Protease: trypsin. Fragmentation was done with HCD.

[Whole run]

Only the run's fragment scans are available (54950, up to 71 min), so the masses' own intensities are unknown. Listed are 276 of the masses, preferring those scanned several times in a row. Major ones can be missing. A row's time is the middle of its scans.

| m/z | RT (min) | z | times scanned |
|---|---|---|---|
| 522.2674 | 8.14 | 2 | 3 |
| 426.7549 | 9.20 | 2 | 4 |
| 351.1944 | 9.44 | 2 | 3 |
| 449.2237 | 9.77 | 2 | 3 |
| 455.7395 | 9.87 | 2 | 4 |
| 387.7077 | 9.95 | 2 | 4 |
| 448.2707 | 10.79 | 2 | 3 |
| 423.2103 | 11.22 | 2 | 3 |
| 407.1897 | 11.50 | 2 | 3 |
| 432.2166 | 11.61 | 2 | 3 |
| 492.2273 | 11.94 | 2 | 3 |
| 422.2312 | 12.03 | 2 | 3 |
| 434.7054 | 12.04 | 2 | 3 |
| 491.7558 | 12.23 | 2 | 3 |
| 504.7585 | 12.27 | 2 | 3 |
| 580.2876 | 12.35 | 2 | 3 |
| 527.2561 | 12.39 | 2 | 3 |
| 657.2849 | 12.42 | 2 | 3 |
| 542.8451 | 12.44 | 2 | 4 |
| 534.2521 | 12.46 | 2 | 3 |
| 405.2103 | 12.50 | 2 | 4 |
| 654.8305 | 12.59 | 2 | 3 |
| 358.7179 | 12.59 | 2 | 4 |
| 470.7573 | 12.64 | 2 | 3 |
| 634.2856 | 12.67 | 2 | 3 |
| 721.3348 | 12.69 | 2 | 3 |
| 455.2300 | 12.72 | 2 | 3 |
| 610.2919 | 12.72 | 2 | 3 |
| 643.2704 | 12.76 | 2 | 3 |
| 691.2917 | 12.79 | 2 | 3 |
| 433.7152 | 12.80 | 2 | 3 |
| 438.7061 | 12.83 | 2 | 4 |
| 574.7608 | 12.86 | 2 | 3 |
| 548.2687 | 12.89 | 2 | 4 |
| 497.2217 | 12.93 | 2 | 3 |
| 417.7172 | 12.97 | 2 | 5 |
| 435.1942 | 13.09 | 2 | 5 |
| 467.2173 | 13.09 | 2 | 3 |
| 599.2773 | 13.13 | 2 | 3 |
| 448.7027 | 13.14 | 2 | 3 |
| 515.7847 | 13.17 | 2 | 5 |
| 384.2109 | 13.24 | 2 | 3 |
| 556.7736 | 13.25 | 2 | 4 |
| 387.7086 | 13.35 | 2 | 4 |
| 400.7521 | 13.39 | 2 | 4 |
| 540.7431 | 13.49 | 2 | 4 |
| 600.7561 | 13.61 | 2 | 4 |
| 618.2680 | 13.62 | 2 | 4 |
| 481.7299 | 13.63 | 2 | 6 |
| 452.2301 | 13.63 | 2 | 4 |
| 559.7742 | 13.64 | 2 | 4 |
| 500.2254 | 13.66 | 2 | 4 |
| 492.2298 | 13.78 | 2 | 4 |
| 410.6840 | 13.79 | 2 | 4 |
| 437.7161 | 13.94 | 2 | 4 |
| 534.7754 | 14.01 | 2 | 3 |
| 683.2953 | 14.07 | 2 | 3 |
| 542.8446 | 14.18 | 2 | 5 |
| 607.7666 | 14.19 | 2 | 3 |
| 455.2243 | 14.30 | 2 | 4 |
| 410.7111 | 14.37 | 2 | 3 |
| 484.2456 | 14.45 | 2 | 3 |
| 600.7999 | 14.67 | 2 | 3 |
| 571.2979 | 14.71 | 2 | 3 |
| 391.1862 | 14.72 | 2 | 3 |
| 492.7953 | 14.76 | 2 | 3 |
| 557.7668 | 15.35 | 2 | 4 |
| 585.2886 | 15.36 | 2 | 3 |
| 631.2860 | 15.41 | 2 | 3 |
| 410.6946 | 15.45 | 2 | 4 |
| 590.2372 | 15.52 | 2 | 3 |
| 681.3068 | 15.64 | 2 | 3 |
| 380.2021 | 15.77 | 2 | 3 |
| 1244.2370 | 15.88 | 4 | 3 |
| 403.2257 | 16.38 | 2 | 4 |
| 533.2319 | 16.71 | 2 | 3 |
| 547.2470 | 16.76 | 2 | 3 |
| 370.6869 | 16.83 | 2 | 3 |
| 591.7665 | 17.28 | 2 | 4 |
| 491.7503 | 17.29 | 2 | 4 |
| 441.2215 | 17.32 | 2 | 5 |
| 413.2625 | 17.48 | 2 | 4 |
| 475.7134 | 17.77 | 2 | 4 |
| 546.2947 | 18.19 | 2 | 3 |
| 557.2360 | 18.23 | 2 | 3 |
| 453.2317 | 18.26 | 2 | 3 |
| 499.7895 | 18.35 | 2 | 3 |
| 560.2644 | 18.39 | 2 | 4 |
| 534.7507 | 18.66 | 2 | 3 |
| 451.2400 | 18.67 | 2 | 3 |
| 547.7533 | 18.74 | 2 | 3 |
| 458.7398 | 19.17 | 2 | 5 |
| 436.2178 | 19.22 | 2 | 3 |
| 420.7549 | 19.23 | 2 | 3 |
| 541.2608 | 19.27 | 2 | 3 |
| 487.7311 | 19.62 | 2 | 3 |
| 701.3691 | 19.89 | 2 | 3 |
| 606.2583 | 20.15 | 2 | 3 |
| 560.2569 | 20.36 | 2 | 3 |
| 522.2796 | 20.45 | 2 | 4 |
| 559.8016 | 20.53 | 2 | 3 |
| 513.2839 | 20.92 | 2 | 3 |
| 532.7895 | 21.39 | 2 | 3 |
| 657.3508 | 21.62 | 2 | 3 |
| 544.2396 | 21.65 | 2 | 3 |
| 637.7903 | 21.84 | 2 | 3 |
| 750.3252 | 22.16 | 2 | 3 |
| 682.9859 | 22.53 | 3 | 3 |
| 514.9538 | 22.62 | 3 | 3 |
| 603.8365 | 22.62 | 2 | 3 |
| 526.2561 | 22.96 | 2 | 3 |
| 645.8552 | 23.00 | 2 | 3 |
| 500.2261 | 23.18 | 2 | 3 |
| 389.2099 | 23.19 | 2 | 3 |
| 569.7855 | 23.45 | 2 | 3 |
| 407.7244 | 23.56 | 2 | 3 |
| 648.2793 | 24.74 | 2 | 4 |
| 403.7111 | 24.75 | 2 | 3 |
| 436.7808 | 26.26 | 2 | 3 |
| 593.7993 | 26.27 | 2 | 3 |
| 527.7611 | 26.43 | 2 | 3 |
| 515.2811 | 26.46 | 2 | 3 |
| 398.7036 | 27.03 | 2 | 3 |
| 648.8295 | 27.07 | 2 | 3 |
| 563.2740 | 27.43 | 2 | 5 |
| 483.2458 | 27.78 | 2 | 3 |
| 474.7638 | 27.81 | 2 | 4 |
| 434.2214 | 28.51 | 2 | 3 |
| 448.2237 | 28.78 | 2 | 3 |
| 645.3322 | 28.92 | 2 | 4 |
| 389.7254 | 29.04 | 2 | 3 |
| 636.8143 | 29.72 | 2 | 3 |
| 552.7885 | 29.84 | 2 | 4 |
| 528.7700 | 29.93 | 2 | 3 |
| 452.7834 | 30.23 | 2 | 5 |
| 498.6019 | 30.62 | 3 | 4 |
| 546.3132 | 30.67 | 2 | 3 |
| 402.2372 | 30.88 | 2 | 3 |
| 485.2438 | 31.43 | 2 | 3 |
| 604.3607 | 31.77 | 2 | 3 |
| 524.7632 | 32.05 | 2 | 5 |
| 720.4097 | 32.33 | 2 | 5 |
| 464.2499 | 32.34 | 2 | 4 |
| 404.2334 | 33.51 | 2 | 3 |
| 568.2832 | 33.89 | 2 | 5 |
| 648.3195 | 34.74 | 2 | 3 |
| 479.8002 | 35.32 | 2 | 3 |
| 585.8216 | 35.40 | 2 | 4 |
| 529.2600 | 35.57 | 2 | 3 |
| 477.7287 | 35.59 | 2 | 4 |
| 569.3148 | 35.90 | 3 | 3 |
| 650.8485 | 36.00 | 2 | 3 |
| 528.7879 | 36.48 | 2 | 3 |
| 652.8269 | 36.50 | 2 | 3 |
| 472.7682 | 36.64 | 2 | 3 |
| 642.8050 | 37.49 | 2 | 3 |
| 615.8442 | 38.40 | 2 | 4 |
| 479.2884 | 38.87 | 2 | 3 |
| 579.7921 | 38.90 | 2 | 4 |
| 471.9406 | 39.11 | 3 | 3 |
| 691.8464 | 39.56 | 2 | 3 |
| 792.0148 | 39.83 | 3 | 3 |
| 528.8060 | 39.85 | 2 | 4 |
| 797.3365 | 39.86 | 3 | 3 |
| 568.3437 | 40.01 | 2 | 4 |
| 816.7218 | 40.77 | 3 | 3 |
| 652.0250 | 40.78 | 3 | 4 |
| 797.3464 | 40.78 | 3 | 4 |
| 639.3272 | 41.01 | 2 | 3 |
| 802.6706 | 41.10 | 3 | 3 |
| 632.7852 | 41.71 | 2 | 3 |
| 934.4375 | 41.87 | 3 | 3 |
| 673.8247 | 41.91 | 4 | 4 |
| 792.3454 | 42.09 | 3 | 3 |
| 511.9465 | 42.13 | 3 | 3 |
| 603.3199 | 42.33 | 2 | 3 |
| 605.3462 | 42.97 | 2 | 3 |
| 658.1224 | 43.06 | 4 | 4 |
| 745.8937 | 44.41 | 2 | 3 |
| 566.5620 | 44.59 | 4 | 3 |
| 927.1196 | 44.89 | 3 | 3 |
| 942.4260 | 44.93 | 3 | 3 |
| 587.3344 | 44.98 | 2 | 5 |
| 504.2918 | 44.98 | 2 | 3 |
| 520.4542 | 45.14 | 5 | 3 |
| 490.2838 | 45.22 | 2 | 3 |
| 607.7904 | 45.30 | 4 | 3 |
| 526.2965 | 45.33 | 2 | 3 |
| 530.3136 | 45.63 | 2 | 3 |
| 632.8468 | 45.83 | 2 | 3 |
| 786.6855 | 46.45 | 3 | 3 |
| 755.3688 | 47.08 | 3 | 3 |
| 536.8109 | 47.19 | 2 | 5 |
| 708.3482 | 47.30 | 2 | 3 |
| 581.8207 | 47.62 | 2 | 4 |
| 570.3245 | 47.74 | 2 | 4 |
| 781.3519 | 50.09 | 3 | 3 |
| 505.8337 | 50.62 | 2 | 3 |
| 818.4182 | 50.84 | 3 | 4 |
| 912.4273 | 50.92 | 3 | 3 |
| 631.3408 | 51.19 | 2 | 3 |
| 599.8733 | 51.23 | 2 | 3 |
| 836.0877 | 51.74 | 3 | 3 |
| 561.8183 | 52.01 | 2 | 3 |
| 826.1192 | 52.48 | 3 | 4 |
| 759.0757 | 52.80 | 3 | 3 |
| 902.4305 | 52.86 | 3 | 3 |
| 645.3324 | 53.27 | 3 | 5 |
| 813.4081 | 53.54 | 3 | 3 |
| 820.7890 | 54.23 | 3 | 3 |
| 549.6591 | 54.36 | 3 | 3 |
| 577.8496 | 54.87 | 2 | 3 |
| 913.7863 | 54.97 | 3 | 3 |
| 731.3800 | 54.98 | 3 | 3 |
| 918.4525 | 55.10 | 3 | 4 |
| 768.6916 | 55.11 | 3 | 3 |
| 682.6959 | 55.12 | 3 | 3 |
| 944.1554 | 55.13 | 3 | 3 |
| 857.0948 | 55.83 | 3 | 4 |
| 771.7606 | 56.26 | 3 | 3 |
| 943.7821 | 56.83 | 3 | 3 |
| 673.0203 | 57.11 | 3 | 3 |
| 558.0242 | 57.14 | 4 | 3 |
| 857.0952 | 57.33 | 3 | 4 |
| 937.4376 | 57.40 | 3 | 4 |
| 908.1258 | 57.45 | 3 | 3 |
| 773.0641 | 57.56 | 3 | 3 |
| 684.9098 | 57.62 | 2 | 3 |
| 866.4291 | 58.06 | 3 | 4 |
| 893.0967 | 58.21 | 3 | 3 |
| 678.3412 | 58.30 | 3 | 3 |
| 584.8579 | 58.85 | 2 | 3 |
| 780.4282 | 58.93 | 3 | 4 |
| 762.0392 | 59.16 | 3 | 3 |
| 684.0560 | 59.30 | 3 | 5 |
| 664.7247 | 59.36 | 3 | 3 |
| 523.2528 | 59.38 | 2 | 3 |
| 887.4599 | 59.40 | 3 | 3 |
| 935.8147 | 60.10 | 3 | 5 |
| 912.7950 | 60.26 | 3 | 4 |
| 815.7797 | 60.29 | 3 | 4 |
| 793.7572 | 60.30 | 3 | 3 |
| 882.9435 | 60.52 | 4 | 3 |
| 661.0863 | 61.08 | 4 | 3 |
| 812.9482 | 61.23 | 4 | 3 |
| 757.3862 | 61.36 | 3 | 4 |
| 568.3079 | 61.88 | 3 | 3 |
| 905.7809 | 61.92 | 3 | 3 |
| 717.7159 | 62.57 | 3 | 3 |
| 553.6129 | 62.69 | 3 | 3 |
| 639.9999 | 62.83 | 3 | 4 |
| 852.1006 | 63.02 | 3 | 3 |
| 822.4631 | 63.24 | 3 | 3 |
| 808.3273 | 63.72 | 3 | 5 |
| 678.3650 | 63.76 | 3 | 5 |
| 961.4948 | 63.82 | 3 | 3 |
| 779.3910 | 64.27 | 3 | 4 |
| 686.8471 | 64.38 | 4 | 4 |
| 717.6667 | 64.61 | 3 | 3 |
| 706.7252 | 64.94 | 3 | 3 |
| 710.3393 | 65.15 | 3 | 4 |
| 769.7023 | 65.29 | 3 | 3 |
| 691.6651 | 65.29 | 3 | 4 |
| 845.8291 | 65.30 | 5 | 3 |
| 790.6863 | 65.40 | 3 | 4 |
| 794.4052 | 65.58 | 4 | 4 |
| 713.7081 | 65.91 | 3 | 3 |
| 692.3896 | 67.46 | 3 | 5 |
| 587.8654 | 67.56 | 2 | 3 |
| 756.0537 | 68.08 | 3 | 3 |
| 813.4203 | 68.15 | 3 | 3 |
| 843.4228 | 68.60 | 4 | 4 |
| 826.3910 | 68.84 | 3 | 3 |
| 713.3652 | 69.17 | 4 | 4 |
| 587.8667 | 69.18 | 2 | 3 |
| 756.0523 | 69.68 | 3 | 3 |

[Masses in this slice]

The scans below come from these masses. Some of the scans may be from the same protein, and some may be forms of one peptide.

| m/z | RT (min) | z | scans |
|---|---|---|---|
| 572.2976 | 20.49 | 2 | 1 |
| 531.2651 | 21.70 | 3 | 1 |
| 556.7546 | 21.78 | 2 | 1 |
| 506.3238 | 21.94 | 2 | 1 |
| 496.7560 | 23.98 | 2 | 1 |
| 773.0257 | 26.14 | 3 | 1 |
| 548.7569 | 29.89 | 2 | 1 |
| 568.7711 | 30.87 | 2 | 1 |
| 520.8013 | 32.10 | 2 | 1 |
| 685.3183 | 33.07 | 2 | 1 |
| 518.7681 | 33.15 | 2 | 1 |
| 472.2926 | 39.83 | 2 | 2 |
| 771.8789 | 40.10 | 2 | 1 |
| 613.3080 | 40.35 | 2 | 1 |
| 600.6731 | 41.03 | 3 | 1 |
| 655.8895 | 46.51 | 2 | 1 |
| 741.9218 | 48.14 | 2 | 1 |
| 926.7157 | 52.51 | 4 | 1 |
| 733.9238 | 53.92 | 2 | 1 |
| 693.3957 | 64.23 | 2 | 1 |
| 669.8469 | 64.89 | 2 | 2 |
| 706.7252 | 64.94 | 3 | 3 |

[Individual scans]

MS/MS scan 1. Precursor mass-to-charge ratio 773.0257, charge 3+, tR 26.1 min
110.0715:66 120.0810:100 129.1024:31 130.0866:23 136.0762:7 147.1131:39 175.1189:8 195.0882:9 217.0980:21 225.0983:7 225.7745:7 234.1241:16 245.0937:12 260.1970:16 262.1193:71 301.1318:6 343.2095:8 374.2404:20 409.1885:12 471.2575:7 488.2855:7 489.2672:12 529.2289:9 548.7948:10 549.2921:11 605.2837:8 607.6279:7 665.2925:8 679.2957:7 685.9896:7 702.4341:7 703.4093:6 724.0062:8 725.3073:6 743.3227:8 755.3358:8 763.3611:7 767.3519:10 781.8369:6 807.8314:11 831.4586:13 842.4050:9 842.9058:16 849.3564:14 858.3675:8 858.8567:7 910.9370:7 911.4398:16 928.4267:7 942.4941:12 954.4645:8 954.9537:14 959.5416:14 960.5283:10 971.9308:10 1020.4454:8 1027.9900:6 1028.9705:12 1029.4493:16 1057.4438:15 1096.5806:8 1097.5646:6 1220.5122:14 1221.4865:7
Suggested sequence: FNFSHGTHEYHQETLDNLK - fairly high; else FNFSHGTHEYHQETLNNLK as its M+1 isotope - very low
The fragments do not clearly separate these candidates.
Matched peaks for the leading candidate: 147.1131 (y1) | 260.1970 (y2) | 374.2404 (y3) | 489.2672 (y4) | 703.4093 (y6) | 1097.5646 (y9) | 549.2921 (y9++) | 842.9058 (y14++) | 911.4398 (y15++) | 954.9537 (y16++) | 685.9896 (y17+++) | 724.0062 (y18+++) | 262.1193 (b2) | 409.1885 (b3) | 1057.4438 (b9) | 529.2289 (b9++) | 1220.5122 (b10) | 679.2957 (b11++) | 743.3227 (b12++) | 807.8314 (b13++) | 858.3675 (b14++) | 1029.4493 (b17++) | 129.1024 (y1-H2O) | 130.0866 (y1-NH3) | 471.2575 (y4-H2O) | 942.4941 (y8-H2O) | 245.0937 (b2-NH3) | 849.3564 (b14-H2O++) | 1020.4454 (b17-H2O++) | 234.1241 (a2) | 767.3519 (precursor-NH3+++) | 195.0882 (internal HG) | 225.0983 (internal SH) | 301.1318 (internal YH) | 110.0715 (imm H) | 120.0810 (imm F) | 136.0762 (imm Y)

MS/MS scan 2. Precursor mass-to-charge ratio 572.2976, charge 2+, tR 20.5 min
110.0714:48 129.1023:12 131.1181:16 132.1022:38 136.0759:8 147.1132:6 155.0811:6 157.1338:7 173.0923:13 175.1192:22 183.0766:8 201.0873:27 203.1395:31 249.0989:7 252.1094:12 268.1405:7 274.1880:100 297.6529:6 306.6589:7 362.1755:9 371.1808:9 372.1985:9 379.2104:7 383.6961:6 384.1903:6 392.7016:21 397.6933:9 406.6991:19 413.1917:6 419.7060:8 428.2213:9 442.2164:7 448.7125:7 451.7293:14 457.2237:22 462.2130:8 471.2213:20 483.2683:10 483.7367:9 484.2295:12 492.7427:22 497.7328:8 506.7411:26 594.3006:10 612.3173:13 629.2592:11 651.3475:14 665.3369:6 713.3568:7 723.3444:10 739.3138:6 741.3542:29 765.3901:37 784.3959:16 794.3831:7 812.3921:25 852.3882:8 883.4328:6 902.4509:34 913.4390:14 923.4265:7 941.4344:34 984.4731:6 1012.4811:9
Suggested sequence: IQHNYVDVR - high
Matched peaks: 175.1192 (y1) | 274.1880 (y2) | 651.3475 (y5) | 765.3901 (y6) | 902.4509 (y7) | 451.7293 (y7++) | 379.2104 (b3) | 110.0714 (imm H) | 136.0759 (imm Y)

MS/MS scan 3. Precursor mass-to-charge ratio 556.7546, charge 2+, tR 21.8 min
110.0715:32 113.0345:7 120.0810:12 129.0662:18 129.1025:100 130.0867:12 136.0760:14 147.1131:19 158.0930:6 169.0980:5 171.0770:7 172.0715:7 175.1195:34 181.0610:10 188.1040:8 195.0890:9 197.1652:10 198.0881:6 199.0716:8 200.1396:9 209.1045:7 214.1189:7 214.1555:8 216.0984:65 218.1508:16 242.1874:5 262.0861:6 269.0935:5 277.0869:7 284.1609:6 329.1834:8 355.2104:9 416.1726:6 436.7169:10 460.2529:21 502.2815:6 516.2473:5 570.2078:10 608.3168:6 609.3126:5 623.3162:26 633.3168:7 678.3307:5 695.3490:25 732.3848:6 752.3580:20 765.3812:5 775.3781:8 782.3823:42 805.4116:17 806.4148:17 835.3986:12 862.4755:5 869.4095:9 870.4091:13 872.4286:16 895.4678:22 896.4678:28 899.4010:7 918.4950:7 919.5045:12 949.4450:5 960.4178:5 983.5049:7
Suggested sequence: VNM(+15.99)EYGLDR - high
Matched peaks: 175.1195 (y1) | 460.2529 (y4) | 623.3162 (y5) | 752.3580 (y6) | 899.4010 (y7) | 214.1189 (b2) | 158.0930 (y1-NH3) | 835.3986 (y7-CH4SO) | 949.4450 (y8-CH4SO) | 136.0760 (imm Y)

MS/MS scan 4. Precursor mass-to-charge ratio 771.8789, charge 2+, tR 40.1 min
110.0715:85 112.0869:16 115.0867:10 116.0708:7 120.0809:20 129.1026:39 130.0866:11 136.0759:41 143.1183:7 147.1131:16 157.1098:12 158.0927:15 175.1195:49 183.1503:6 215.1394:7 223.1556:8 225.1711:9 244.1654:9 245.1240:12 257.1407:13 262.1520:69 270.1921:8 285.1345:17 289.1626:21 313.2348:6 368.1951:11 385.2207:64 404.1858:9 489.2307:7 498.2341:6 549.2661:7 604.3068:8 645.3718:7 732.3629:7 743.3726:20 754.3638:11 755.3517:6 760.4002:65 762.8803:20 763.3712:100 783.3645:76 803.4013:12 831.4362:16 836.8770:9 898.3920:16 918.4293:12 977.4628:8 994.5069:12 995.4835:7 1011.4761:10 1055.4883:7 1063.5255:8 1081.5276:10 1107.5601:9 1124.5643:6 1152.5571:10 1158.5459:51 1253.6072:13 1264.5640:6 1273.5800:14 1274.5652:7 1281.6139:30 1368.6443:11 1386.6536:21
Suggested sequence: RLDFIDAYSAESR - high
Matched peaks: 175.1195 (y1) | 262.1520 (y2) | 549.2661 (y5) | 783.3645 (y7) | 898.3920 (y8) | 1011.4761 (y9) | 1158.5459 (y10) | 1273.5800 (y11) | 1386.6536 (y12) | 270.1921 (b2) | 385.2207 (b3) | 645.3718 (b5) | 760.4002 (b6) | 831.4362 (b7) | 994.5069 (b8) | 1081.5276 (b9) | 1281.6139 (b11) | 1368.6443 (b12) | 157.1098 (y1-H2O) | 158.0927 (y1-NH3) | 245.1240 (y2-NH3) | 368.1951 (b3-NH3) | 743.3726 (b6-NH3) | 1063.5255 (b9-H2O) | 762.8803 (precursor-H2O++) | 763.3712 (precursor-NH3++) | 112.0869 (imm R-NH3) | 120.0809 (imm F) | 136.0759 (imm Y)
Probably mixed in: HFHLTEETLVAHPELYDHDAQSLDNR/4 at m/z 772.62, with 285.1345 (b2) | 289.1626 (y2) | 604.3068 (y5) | 732.3629 (y6) | 803.4013 (y7) | 918.4293 (y8) | 1055.4883 (y9)

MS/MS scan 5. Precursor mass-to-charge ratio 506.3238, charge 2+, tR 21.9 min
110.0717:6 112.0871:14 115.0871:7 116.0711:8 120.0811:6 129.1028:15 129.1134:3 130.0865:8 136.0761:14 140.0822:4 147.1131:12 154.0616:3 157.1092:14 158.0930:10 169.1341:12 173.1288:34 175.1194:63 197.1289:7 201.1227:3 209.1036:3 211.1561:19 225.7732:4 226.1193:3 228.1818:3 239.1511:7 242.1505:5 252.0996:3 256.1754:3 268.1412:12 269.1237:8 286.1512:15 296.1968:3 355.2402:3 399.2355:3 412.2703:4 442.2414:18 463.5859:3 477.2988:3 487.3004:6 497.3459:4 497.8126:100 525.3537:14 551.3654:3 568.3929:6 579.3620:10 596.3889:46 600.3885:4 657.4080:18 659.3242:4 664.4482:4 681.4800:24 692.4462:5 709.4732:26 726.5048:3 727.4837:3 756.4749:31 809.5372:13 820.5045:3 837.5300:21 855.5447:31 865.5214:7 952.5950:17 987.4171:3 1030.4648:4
Suggested sequence: RVVGLAIQR - high
Matched peaks: 175.1194 (y1) | 487.3004 (y4) | 600.3885 (y5) | 657.4080 (y6) | 756.4749 (y7) | 855.5447 (y8) | 256.1754 (b2) | 355.2402 (b3) | 412.2703 (b4) | 525.3537 (b5) | 596.3889 (b6) | 709.4732 (b7) | 837.5300 (b8) | 157.1092 (y1-H2O) | 158.0930 (y1-NH3) | 286.1512 (y2-NH3) | 399.2355 (y3-NH3) | 239.1511 (b2-NH3) | 579.3620 (b6-NH3) | 692.4462 (b7-NH3) | 820.5045 (b8-NH3) | 129.1134 (a1) | 228.1818 (a2) | 568.3929 (a6) | 681.4800 (a7) | 809.5372 (a8) | 497.8126 (precursor-NH3++) | 242.1505 (internal IQ) | 112.0871 (imm R-NH3)

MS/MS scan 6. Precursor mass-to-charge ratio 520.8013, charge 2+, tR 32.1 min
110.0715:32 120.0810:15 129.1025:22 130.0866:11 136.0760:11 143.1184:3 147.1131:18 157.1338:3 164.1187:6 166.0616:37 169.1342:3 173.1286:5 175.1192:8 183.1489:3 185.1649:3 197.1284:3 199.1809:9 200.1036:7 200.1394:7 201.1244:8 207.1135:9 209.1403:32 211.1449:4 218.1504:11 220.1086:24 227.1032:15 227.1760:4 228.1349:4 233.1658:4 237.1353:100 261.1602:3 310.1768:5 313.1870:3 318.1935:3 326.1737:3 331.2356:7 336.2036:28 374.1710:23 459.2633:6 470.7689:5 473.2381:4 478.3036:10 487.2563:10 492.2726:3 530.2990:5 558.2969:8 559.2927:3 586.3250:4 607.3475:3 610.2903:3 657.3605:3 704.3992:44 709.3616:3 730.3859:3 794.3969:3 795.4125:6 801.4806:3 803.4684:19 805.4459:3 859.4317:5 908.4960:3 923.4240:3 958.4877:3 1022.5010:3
Suggested sequence: VHVPEFLAK as its M+1 isotope - high
Matched peaks: 147.1131 (y1) | 218.1504 (y2) | 331.2356 (y3) | 478.3036 (y4) | 607.3475 (y5) | 704.3992 (y6) | 803.4684 (y7) | 470.7689 (y8++) | 237.1353 (b2) | 336.2036 (b3) | 709.3616 (b6) | 129.1025 (y1-H2O) | 130.0866 (y1-NH3) | 200.1394 (y2-H2O) | 201.1244 (y2-NH3) | 318.1935 (b3-H2O) | 209.1403 (a2) | 169.1342 (internal VP-CO) | 197.1284 (internal VP) | 227.1032 (internal PE) | 233.1658 (internal FL-CO) | 261.1602 (internal FL) | 326.1737 (internal VPE) | 374.1710 (internal PEF) | 473.2381 (internal VPEF) | 487.2563 (internal PEFL) | 558.2969 (internal PEFLA) | 110.0715 (imm H) | 120.0810 (imm F)

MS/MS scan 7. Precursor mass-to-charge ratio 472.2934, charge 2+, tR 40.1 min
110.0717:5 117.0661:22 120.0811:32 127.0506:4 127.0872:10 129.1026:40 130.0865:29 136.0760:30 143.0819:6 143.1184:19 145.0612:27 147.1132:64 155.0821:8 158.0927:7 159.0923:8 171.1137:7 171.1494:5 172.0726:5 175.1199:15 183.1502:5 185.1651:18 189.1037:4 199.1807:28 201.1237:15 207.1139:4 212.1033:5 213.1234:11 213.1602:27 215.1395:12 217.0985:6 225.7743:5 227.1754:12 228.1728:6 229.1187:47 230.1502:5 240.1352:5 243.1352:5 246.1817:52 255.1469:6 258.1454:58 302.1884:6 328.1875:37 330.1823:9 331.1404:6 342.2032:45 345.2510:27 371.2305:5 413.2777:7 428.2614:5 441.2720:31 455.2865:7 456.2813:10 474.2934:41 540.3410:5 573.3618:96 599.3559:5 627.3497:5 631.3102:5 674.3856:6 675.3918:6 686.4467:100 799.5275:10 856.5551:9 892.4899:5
Suggested sequence: SGLLVEVVK - high
Matched peaks: 147.1132 (y1) | 246.1817 (y2) | 345.2510 (y3) | 474.2934 (y4) | 573.3618 (y5) | 686.4467 (y6) | 799.5275 (y7) | 856.5551 (y8) | 145.0612 (b2) | 258.1454 (b3) | 371.2305 (b4) | 129.1026 (y1-H2O) | 130.0865 (y1-NH3) | 228.1728 (y2-H2O) | 456.2813 (y4-H2O) | 127.0506 (b2-H2O) | 240.1352 (b3-H2O) | 117.0661 (a2) | 230.1502 (a3) | 143.1184 (internal GL-CO) | 171.1137 (internal GL) | 185.1651 (internal LV-CO) | 199.1807 (internal LL-CO) | 201.1237 (internal VE-CO) | 213.1602 (internal LV) | 227.1754 (internal LL) | 229.1187 (internal VE) | 328.1875 (internal VEV) | 342.2032 (internal LVE) | 441.2720 (internal LVEV) | 455.2865 (internal LLVE)

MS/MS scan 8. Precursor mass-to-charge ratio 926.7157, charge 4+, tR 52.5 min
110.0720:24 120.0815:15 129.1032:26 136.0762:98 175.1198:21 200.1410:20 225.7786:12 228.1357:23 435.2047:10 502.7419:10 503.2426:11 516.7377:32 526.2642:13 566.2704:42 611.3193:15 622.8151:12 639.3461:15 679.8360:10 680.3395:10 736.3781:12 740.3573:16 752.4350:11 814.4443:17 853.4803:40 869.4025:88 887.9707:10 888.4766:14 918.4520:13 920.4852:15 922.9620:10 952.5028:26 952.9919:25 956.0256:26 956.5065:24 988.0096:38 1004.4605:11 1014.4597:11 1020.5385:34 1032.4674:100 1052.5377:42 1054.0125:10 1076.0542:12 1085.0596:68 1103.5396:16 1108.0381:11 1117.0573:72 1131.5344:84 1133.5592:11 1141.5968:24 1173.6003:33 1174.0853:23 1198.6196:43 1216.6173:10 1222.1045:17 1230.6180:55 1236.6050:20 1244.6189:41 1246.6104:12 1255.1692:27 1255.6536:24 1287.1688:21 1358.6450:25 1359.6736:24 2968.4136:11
Suggested sequence: ERIPDEEYVLNLEEAEM(+15.99)VRPGEHVTILTYSR - high
Matched peaks: 175.1198 (y1) | 526.2642 (y4) | 639.3461 (y5) | 752.4350 (y6) | 853.4803 (y7) | 814.4443 (y14++) | 887.9707 (y15++) | 952.5028 (y16++) | 988.0096 (y17++) | 1052.5377 (y18++) | 1117.0573 (y19++) | 1173.6003 (y20++) | 1230.6180 (y21++) | 1287.1688 (y22++) | 611.3193 (b5) | 740.3573 (b6) | 869.4025 (b7) | 435.2047 (b7++) | 1032.4674 (b8) | 516.7377 (b8++) | 1131.5344 (b9) | 566.2704 (b9++) | 1244.6189 (b10) | 622.8151 (b10++) | 679.8360 (b11++) | 736.3781 (b12++) | 1020.5385 (y18-CH4SO++) | 1085.0596 (y19-CH4SO++) | 1108.0381 (y19-H2O++) | 1141.5968 (y20-CH4SO++) | 1198.6196 (y21-CH4SO++) | 1222.1045 (y21-NH3++) | 1255.1692 (y22-CH4SO++) | 1014.4597 (b8-H2O) | 1103.5396 (a9) | 200.1410 (internal LN-CO) | 228.1357 (internal LN) | 110.0720 (imm H) | 136.0762 (imm Y) | 680.3395 (b11++ isotope) | 888.4766 (y15++ isotope)

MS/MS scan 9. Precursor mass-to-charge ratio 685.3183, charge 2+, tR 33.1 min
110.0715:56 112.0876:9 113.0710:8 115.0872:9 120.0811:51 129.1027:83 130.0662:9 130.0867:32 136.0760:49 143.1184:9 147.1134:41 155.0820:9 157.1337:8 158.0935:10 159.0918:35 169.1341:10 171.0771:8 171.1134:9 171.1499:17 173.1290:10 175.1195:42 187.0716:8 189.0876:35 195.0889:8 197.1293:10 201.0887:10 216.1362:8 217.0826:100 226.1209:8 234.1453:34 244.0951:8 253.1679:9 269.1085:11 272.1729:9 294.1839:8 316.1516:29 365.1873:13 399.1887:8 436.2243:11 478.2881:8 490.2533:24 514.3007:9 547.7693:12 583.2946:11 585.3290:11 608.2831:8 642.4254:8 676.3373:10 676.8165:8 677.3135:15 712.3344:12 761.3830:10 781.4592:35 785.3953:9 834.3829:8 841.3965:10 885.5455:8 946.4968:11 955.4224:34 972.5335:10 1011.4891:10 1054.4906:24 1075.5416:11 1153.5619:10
Suggested sequence: SEVVNEEFAMSK - high
Matched peaks: 147.1134 (y1) | 234.1453 (y2) | 365.1873 (y3) | 436.2243 (y4) | 583.2946 (y5) | 712.3344 (y6) | 955.4224 (y8) | 1054.4906 (y9) | 1153.5619 (y10) | 217.0826 (b2) | 316.1516 (b3) | 129.1027 (y1-H2O) | 130.0867 (y1-NH3) | 216.1362 (y2-H2O) | 189.0876 (a2) | 120.0811 (imm F)

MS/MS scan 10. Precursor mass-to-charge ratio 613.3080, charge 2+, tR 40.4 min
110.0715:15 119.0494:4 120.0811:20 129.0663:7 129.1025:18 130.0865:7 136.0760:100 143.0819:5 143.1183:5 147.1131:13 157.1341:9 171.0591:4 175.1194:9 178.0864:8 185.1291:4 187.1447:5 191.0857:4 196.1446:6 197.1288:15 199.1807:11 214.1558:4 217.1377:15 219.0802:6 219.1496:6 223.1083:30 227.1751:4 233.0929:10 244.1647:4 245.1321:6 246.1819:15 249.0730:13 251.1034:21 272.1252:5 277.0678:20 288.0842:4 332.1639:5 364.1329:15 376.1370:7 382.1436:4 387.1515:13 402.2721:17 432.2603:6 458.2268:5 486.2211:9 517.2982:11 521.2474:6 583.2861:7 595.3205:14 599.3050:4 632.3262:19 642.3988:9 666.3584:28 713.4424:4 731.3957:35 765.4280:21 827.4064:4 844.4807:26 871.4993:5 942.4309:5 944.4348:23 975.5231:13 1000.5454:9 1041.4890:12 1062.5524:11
Suggested sequence: YAM(+15.99)LVDDGVVK - high
Matched peaks: 147.1131 (y1) | 246.1819 (y2) | 402.2721 (y4) | 517.2982 (y5) | 632.3262 (y6) | 731.3957 (y7) | 844.4807 (y8) | 1062.5524 (y10) | 382.1436 (b3) | 129.1025 (y1-H2O) | 130.0865 (y1-NH3) | 364.1329 (b3-H2O) | 272.1252 (internal DGV) | 288.0842 (internal DDG) | 332.1639 (internal AM(+15.99)L) | 387.1515 (internal VDDG) | 136.0760 (imm Y)

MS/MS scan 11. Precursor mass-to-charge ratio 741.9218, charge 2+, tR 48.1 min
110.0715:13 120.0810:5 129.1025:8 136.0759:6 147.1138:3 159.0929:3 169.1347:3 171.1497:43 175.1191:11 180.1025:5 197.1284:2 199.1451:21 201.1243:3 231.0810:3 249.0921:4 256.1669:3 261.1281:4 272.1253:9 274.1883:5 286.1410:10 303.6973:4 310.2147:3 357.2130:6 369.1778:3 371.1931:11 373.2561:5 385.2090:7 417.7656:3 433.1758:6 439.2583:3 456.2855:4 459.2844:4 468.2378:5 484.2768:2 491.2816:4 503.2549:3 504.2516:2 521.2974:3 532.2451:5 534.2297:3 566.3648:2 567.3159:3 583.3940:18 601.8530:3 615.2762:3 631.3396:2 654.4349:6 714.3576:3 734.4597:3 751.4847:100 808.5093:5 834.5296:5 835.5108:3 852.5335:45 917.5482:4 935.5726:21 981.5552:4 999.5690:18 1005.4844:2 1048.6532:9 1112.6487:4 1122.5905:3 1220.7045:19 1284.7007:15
Suggested sequence: VVGDLM(+15.99)TPAPLVVR - high
Matched peaks: 175.1191 (y1) | 274.1883 (y2) | 373.2561 (y3) | 583.3940 (y5) | 654.4349 (y6) | 751.4847 (y7) | 852.5335 (y8) | 999.5690 (y9) | 1112.6487 (y10) | 1284.7007 (y12) | 199.1451 (b2) | 256.1669 (b3) | 371.1931 (b4) | 484.2768 (b5) | 566.3648 (y5-NH3) | 734.4597 (y7-NH3) | 834.5296 (y8-H2O) | 835.5108 (y8-NH3) | 417.7656 (y8-H2O++) | 935.5726 (y9-CH4SO) | 981.5552 (y9-H2O) | 491.2816 (y9-H2O++) | 1048.6532 (y10-CH4SO) | 1220.7045 (y12-CH4SO) | 567.3159 (b6-CH4SO) | 714.3576 (b7-H2O) | 171.1497 (a2) | 456.2855 (a5) | 231.0810 (internal M(+15.99)T-H2O) | 249.0921 (internal M(+15.99)T) | 261.1281 (internal LM(+15.99)) | 272.1253 (internal VGD) | 286.1410 (internal GDL) | 310.2147 (internal PLV) | 385.2090 (internal VGDL) | 433.1758 (internal GDLM(+15.99))

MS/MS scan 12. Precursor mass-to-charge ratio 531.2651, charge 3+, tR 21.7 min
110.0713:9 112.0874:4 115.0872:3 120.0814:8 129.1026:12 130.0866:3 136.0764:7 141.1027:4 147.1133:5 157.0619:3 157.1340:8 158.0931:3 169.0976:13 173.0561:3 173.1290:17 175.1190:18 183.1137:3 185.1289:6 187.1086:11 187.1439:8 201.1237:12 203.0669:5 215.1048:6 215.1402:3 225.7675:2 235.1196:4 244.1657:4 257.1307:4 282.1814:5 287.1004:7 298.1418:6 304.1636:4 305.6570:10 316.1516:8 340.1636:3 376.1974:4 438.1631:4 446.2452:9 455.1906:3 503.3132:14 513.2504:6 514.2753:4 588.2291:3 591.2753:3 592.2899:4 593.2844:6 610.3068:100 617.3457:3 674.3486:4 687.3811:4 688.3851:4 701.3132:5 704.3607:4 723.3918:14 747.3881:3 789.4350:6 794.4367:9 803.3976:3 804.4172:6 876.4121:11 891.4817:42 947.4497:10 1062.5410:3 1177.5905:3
Suggested sequence: IPDVDGNSAIPHNSR - fairly high
Matched peaks: 175.1190 (y1) | 376.1974 (y3) | 513.2504 (y4) | 257.1307 (y4++) | 610.3068 (y5) | 305.6570 (y5++) | 723.3918 (y6) | 158.0931 (y1-NH3) | 593.2844 (y5-NH3) | 282.1814 (internal AIP) | 287.1004 (internal DGN) | 110.0713 (imm H) | 112.0874 (imm R-NH3)

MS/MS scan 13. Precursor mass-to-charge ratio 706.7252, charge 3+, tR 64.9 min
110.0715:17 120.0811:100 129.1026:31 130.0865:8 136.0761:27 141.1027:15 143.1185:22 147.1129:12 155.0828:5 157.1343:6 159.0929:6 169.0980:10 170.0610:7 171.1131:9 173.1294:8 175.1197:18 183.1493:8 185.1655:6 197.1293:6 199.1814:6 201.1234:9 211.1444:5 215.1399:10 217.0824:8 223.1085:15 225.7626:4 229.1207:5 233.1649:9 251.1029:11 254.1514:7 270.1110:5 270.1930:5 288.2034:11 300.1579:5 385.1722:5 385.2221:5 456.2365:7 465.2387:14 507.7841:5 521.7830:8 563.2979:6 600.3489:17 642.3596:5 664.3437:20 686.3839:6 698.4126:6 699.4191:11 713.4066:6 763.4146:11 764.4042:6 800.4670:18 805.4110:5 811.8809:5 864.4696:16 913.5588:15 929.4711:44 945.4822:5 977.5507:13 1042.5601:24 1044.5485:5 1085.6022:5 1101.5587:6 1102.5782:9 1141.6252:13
Suggested sequence: LRDGVTATDLVLTVTQM(+15.99)LR - high
Matched peaks: 175.1197 (y1) | 288.2034 (y2) | 563.2979 (y4) | 664.3437 (y5) | 763.4146 (y6) | 864.4696 (y7) | 977.5507 (y8) | 270.1930 (b2) | 385.2221 (b3) | 642.3596 (b6) | 713.4066 (b7) | 929.4711 (b9) | 465.2387 (b9++) | 1042.5601 (b10) | 521.7830 (b10++) | 1141.6252 (b11) | 600.3489 (y5-CH4SO) | 699.4191 (y6-CH4SO) | 800.4670 (y7-CH4SO) | 456.2365 (b9-H2O++)

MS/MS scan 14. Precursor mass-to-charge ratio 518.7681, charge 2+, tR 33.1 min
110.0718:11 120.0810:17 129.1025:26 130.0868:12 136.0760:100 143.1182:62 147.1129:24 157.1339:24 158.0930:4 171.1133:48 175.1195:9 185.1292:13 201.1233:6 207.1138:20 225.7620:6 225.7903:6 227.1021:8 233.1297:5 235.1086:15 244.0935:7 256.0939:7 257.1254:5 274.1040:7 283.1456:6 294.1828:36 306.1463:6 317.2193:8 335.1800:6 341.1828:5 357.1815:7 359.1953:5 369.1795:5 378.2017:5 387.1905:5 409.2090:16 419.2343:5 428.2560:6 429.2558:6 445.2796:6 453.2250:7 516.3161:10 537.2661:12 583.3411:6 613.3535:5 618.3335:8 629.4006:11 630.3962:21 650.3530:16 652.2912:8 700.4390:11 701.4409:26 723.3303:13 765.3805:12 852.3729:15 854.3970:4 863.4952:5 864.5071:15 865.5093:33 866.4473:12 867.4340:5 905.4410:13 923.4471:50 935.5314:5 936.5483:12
Suggested sequence: IGTDIQDFK - high
Matched peaks: 147.1129 (y1) | 294.1828 (y2) | 409.2090 (y3) | 537.2661 (y4) | 650.3530 (y5) | 765.3805 (y6) | 923.4471 (y8) | 171.1133 (b2) | 387.1905 (b4) | 129.1025 (y1-H2O) | 130.0868 (y1-NH3) | 905.4410 (y8-H2O) | 453.2250 (y8-H2O++) | 369.1795 (b4-H2O) | 143.1182 (a2) | 359.1953 (a4) | 256.0939 (internal GTD-H2O) | 274.1040 (internal GTD) | 120.0810 (imm F)

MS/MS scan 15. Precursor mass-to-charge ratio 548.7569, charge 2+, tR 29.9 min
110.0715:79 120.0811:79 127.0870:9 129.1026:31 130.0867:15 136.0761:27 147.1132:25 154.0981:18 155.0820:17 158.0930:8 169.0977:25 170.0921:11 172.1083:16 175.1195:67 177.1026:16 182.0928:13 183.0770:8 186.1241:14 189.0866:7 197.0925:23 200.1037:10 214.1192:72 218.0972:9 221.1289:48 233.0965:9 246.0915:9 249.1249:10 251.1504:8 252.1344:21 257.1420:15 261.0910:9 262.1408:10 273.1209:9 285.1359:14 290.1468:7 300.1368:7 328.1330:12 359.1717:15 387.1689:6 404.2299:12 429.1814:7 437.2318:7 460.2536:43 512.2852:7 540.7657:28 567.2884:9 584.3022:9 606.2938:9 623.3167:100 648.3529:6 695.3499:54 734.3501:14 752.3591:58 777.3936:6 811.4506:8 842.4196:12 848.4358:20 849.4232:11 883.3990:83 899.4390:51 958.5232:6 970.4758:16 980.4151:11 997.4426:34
Compared with scan 3, this peptide measures about 16.00 Da lighter. The peaks in common include scan 3's b2, y1, y4, y5 and y6. Moved by the same mass: scan 3's y7 to 883.3990.
Suggested sequence: VNMEYGLDR - high
Matched peaks: 175.1195 (y1) | 290.1468 (y2) | 460.2536 (y4) | 623.3167 (y5) | 752.3591 (y6) | 883.3990 (y7) | 997.4426 (y8) | 214.1192 (b2) | 158.0930 (y1-NH3) | 273.1209 (y2-NH3) | 606.2938 (y5-NH3) | 734.3501 (y6-H2O) | 980.4151 (y8-NH3) | 197.0925 (b2-NH3) | 328.1330 (b3-NH3) | 186.1241 (a2) | 218.0972 (internal NM-CO) | 233.0965 (internal ME-CO) | 246.0915 (internal NM) | 261.0910 (internal ME) | 136.0761 (imm Y)

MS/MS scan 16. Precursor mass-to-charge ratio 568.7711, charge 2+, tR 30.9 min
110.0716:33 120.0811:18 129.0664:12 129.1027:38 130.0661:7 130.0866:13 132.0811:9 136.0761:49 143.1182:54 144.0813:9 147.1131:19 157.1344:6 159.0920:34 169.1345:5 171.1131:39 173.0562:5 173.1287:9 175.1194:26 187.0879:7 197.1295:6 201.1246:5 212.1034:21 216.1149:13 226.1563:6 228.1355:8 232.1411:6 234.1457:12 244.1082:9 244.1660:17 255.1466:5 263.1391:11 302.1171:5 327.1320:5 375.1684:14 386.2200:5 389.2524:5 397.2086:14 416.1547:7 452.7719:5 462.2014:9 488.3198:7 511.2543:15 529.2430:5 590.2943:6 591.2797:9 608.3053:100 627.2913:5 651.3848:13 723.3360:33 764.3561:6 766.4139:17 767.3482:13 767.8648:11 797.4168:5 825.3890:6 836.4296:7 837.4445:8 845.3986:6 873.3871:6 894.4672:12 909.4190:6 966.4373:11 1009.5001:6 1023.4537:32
Suggested sequence: LGGWDPNYSK - high
Matched peaks: 147.1131 (y1) | 234.1457 (y2) | 397.2086 (y3) | 511.2543 (y4) | 608.3053 (y5) | 723.3360 (y6) | 909.4190 (y7) | 966.4373 (y8) | 1023.4537 (y9) | 171.1131 (b2) | 228.1355 (b3) | 529.2430 (b5) | 129.1027 (y1-H2O) | 130.0866 (y1-NH3) | 590.2943 (y5-H2O) | 591.2797 (y5-NH3) | 143.1182 (a2) | 212.1034 (internal PN) | 216.1149 (internal GW-CO) | 244.1082 (internal GW) | 302.1171 (internal WD) | 327.1320 (internal DPN) | 375.1684 (internal PNY) | 416.1547 (internal GGWD) | 462.2014 (internal PNYS) | 136.0761 (imm Y) | 159.0920 (imm W)

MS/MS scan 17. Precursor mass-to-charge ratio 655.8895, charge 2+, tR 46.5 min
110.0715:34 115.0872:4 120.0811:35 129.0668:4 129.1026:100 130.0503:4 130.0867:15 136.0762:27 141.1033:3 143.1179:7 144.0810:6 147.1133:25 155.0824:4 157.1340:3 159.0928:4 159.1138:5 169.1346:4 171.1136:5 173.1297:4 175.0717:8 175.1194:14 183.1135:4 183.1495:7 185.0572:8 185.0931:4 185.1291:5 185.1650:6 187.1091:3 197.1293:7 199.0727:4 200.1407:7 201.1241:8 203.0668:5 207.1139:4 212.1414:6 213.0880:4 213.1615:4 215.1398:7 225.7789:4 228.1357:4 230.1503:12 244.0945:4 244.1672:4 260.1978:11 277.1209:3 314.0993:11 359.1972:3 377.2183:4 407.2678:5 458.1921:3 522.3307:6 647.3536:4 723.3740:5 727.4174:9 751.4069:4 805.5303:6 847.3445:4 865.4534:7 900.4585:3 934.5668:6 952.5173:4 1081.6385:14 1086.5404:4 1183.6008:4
Suggested sequence: TKFEALVYVLK - medium; else TKFEAIVYVLK - very low
I/L variants: identical fragment masses.
Matched peaks for the leading candidate: 147.1133 (y1) | 260.1978 (y2) | 522.3307 (y4) | 805.5303 (y7) | 934.5668 (y8) | 1081.6385 (y9) | 230.1503 (b2) | 377.2183 (b3) | 952.5173 (b8) | 129.1026 (y1-H2O) | 130.0867 (y1-NH3) | 212.1414 (b2-H2O) | 120.0811 (imm F) | 136.0762 (imm Y)

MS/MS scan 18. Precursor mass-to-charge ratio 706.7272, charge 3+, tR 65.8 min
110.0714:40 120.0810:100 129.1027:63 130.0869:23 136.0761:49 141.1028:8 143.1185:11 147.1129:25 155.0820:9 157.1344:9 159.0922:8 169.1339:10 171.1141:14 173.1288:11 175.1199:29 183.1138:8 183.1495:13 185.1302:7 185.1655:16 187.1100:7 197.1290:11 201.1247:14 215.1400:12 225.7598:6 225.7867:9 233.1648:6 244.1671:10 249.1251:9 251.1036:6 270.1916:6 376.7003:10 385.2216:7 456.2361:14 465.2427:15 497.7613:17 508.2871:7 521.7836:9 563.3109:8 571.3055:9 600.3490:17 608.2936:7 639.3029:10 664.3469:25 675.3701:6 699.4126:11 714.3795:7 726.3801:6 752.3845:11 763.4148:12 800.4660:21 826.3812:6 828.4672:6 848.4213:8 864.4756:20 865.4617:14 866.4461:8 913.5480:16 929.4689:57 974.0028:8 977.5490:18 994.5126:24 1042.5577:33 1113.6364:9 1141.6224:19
The same precursor as scan 13. The peaks in common include scan 13's b10, b10++, b11, y1, y5, y6, y7 and y8.
Suggested sequence: LRDGVTATDLVLTVTQM(+15.99)LR - high
Matched peaks: 175.1199 (y1) | 664.3469 (y5) | 763.4148 (y6) | 864.4756 (y7) | 977.5490 (y8) | 270.1916 (b2) | 385.2216 (b3) | 929.4689 (b9) | 465.2427 (b9++) | 1042.5577 (b10) | 521.7836 (b10++) | 1141.6224 (b11) | 600.3490 (y5-CH4SO) | 699.4126 (y6-CH4SO) | 800.4660 (y7-CH4SO) | 913.5480 (y8-CH4SO) | 456.2361 (b9-H2O++) | 1113.6364 (a11)

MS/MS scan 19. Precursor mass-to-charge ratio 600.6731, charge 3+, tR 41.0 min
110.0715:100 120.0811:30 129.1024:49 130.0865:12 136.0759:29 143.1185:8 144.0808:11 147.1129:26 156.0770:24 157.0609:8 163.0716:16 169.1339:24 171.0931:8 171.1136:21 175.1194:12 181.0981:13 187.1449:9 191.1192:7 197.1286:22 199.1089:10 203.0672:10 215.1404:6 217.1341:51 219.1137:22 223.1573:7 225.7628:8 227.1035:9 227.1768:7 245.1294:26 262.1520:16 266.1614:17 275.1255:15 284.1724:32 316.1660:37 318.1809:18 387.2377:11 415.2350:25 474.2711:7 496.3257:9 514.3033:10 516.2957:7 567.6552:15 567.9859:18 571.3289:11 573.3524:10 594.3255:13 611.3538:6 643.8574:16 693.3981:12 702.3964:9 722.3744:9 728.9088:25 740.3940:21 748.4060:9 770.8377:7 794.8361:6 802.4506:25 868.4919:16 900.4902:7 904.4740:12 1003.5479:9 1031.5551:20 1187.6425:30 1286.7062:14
Suggested sequence: VPFAVVGVYKEDLVHK - high
Matched peaks: 147.1129 (y1) | 284.1724 (y2) | 496.3257 (y4) | 611.3538 (y5) | 740.3940 (y6) | 868.4919 (y7) | 1031.5551 (y8) | 1187.6425 (y10) | 594.3255 (y10++) | 1286.7062 (y11) | 643.8574 (y11++) | 693.3981 (y12++) | 728.9088 (y13++) | 802.4506 (y14++) | 567.6552 (y15+++) | 197.1286 (b2) | 415.2350 (b4) | 514.3033 (b5) | 129.1024 (y1-H2O) | 130.0865 (y1-NH3) | 266.1614 (y2-H2O) | 169.1339 (a2) | 387.2377 (a4) | 143.1185 (internal AV-CO) | 171.1136 (internal AV) | 191.1192 (internal FA-CO) | 217.1341 (internal PF-CO) | 219.1137 (internal FA) | 245.1294 (internal PF) | 316.1660 (internal PFA) | 318.1809 (internal FAV) | 571.3289 (internal PFAVVG) | 110.0715 (imm H) | 120.0811 (imm F) | 136.0759 (imm Y) | 567.9859 (y15+++ isotope)

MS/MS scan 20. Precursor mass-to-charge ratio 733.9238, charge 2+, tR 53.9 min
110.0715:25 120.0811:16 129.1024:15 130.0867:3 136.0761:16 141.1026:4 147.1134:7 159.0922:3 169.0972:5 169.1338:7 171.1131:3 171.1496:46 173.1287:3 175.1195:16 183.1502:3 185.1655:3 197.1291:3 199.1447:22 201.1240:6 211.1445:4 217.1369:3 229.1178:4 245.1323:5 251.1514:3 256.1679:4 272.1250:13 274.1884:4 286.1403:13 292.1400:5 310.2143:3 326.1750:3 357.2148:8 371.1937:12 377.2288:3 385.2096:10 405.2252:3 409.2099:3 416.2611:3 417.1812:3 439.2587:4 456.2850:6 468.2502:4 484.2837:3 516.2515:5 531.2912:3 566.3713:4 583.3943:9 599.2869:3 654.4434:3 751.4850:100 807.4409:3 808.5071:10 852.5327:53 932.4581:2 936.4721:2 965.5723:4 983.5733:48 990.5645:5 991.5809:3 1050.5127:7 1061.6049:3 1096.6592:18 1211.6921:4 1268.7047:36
Compared with scan 11, the neutral mass is about 16.00 Da lighter. Shared peaks include that scan's b2, b3, b4, y1, y2, y5, y7 and y8. Moved by the same mass: that scan's y9 to 983.5733, y10 to 1096.6592, y12 to 1268.7047.
Suggested sequence: VVGDLMTPAPLVVR - high
Matched peaks: 175.1195 (y1) | 274.1884 (y2) | 583.3943 (y5) | 751.4850 (y7) | 852.5327 (y8) | 983.5733 (y9) | 1096.6592 (y10) | 1211.6921 (y11) | 1268.7047 (y12) | 199.1447 (b2) | 256.1679 (b3) | 371.1937 (b4) | 566.3713 (y5-NH3) | 965.5723 (y9-H2O) | 171.1496 (a2) | 141.1026 (internal PA-CO) | 169.0972 (internal PA) | 183.1502 (internal PL-CO) | 201.1240 (internal DL-CO) | 211.1445 (internal PL) | 217.1369 (internal LM-CO) | 229.1178 (internal DL) | 245.1323 (internal LM) | 272.1250 (internal VGD) | 286.1403 (internal GDL) | 310.2143 (internal PLV) | 385.2096 (internal VGDL) | 417.1812 (internal GDLM)

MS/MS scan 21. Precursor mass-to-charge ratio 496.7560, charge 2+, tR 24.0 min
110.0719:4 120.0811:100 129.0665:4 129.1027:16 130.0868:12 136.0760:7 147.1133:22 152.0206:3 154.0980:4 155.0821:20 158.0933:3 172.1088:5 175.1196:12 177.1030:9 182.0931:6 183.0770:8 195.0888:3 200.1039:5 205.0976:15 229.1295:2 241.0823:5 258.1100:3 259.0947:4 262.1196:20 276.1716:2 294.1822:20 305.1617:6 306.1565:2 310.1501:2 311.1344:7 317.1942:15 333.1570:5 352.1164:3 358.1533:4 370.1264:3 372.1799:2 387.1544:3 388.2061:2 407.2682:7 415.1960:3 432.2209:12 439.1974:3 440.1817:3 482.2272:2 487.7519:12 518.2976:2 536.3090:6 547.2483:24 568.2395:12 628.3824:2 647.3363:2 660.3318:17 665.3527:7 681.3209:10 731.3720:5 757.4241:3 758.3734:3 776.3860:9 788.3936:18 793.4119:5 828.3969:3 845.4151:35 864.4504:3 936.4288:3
Suggested sequence: QAQEELFK - high
Matched peaks: 147.1133 (y1) | 294.1822 (y2) | 407.2682 (y3) | 536.3090 (y4) | 665.3527 (y5) | 793.4119 (y6) | 864.4504 (y7) | 200.1039 (b2) | 129.1027 (y1-H2O) | 130.0868 (y1-NH3) | 276.1716 (y2-H2O) | 518.2976 (y4-H2O) | 647.3363 (y5-H2O) | 776.3860 (y6-NH3) | 388.2061 (y6-H2O++) | 182.0931 (b2-H2O) | 183.0770 (b2-NH3) | 310.1501 (b3-H2O) | 311.1344 (b3-NH3) | 439.1974 (b4-H2O) | 440.1817 (b4-NH3) | 568.2395 (b5-H2O) | 681.3209 (b6-H2O) | 828.3969 (b7-H2O) | 172.1088 (a2) | 487.7519 (precursor-H2O++) | 241.0823 (internal EE-H2O) | 258.1100 (internal QE) | 259.0947 (internal EE) | 372.1799 (internal EEL) | 387.1544 (internal QEE) | 120.0811 (imm F)

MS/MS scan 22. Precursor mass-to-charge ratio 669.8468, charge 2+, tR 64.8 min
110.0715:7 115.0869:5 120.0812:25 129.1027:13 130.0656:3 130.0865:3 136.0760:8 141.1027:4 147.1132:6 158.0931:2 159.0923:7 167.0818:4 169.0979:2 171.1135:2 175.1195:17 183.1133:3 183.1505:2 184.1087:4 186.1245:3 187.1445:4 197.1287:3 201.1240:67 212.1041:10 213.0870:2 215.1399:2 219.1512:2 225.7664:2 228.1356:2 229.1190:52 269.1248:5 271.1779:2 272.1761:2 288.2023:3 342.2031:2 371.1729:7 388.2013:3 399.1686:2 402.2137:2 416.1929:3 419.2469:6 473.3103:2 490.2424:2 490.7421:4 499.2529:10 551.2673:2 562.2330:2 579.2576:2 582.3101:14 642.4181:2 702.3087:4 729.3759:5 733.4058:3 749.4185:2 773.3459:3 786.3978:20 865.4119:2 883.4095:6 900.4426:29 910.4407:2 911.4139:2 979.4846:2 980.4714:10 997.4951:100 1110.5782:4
Suggested sequence: DLIPNGFYMLR - high
Matched peaks: 175.1195 (y1) | 288.2023 (y2) | 419.2469 (y3) | 582.3101 (y4) | 729.3759 (y5) | 786.3978 (y6) | 900.4426 (y7) | 997.4951 (y8) | 499.2529 (y8++) | 1110.5782 (y9) | 229.1190 (b2) | 342.2031 (b3) | 158.0931 (y1-NH3) | 271.1779 (y2-NH3) | 402.2137 (y3-NH3) | 883.4095 (y7-NH3) | 980.4714 (y8-NH3) | 490.7421 (y8-NH3++) | 201.1240 (a2) | 184.1087 (internal PN-CO) | 212.1041 (internal PN) | 269.1248 (internal PNG) | 416.1929 (internal PNGF) | 579.2576 (internal PNGFY) | 120.0812 (imm F) | 136.0760 (imm Y)

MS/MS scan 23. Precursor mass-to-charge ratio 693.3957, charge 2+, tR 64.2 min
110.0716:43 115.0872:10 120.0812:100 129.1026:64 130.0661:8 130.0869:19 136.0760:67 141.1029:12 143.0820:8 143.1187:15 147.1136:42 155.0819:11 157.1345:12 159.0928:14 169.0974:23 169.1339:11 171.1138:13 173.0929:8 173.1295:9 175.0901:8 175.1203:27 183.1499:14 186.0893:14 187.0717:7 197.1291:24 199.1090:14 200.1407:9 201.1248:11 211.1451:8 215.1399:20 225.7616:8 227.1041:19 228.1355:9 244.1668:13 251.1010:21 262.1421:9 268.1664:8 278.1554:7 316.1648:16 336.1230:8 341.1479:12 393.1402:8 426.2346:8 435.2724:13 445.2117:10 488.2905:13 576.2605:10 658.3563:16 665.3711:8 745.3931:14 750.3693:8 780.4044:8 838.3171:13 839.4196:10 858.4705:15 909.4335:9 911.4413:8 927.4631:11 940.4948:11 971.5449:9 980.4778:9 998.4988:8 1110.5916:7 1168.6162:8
Suggested sequence: VPAFLISPWIDK - high
Matched peaks: 147.1136 (y1) | 262.1421 (y2) | 658.3563 (y5) | 745.3931 (y6) | 858.4705 (y7) | 971.5449 (y8) | 197.1291 (b2) | 268.1664 (b3) | 129.1026 (y1-H2O) | 130.0869 (y1-NH3) | 169.1339 (a2) | 316.1648 (internal PAF) | 120.0812 (imm F) | 159.0928 (imm W)

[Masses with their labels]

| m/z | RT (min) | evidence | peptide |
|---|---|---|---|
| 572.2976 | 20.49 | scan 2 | IQHNYVDVR |
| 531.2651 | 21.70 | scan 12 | IPDVDGNSAIPHNSR |
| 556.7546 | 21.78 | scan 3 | VNM(+15.99)EYGLDR |
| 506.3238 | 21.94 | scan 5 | RVVGLAIQR |
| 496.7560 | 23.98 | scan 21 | QAQEELFK |
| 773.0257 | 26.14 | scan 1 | FNFSHGTHEYHQETLDNLK |
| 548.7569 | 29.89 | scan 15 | VNMEYGLDR |
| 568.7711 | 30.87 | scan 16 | LGGWDPNYSK |
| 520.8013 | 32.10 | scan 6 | VHVPEFLAK as its M+1 isotope |
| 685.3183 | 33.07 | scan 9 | SEVVNEEFAMSK |
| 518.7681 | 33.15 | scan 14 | IGTDIQDFK |
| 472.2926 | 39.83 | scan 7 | SGLLVEVVK |
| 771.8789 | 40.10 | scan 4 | RLDFIDAYSAESR |
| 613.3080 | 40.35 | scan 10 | YAM(+15.99)LVDDGVVK |
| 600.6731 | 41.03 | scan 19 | VPFAVVGVYKEDLVHK |
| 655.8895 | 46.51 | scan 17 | TKFEALVYVLK (I or L uncertain) |
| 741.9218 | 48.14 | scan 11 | VVGDLM(+15.99)TPAPLVVR |
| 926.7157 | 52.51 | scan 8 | ERIPDEEYVLNLEEAEM(+15.99)VRPGEHVTILTYSR |
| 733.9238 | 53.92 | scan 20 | VVGDLMTPAPLVVR |
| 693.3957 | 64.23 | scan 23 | VPAFLISPWIDK |
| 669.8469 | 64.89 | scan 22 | DLIPNGFYMLR |
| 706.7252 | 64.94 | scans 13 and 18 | LRDGVTATDLVLTVTQM(+15.99)LR |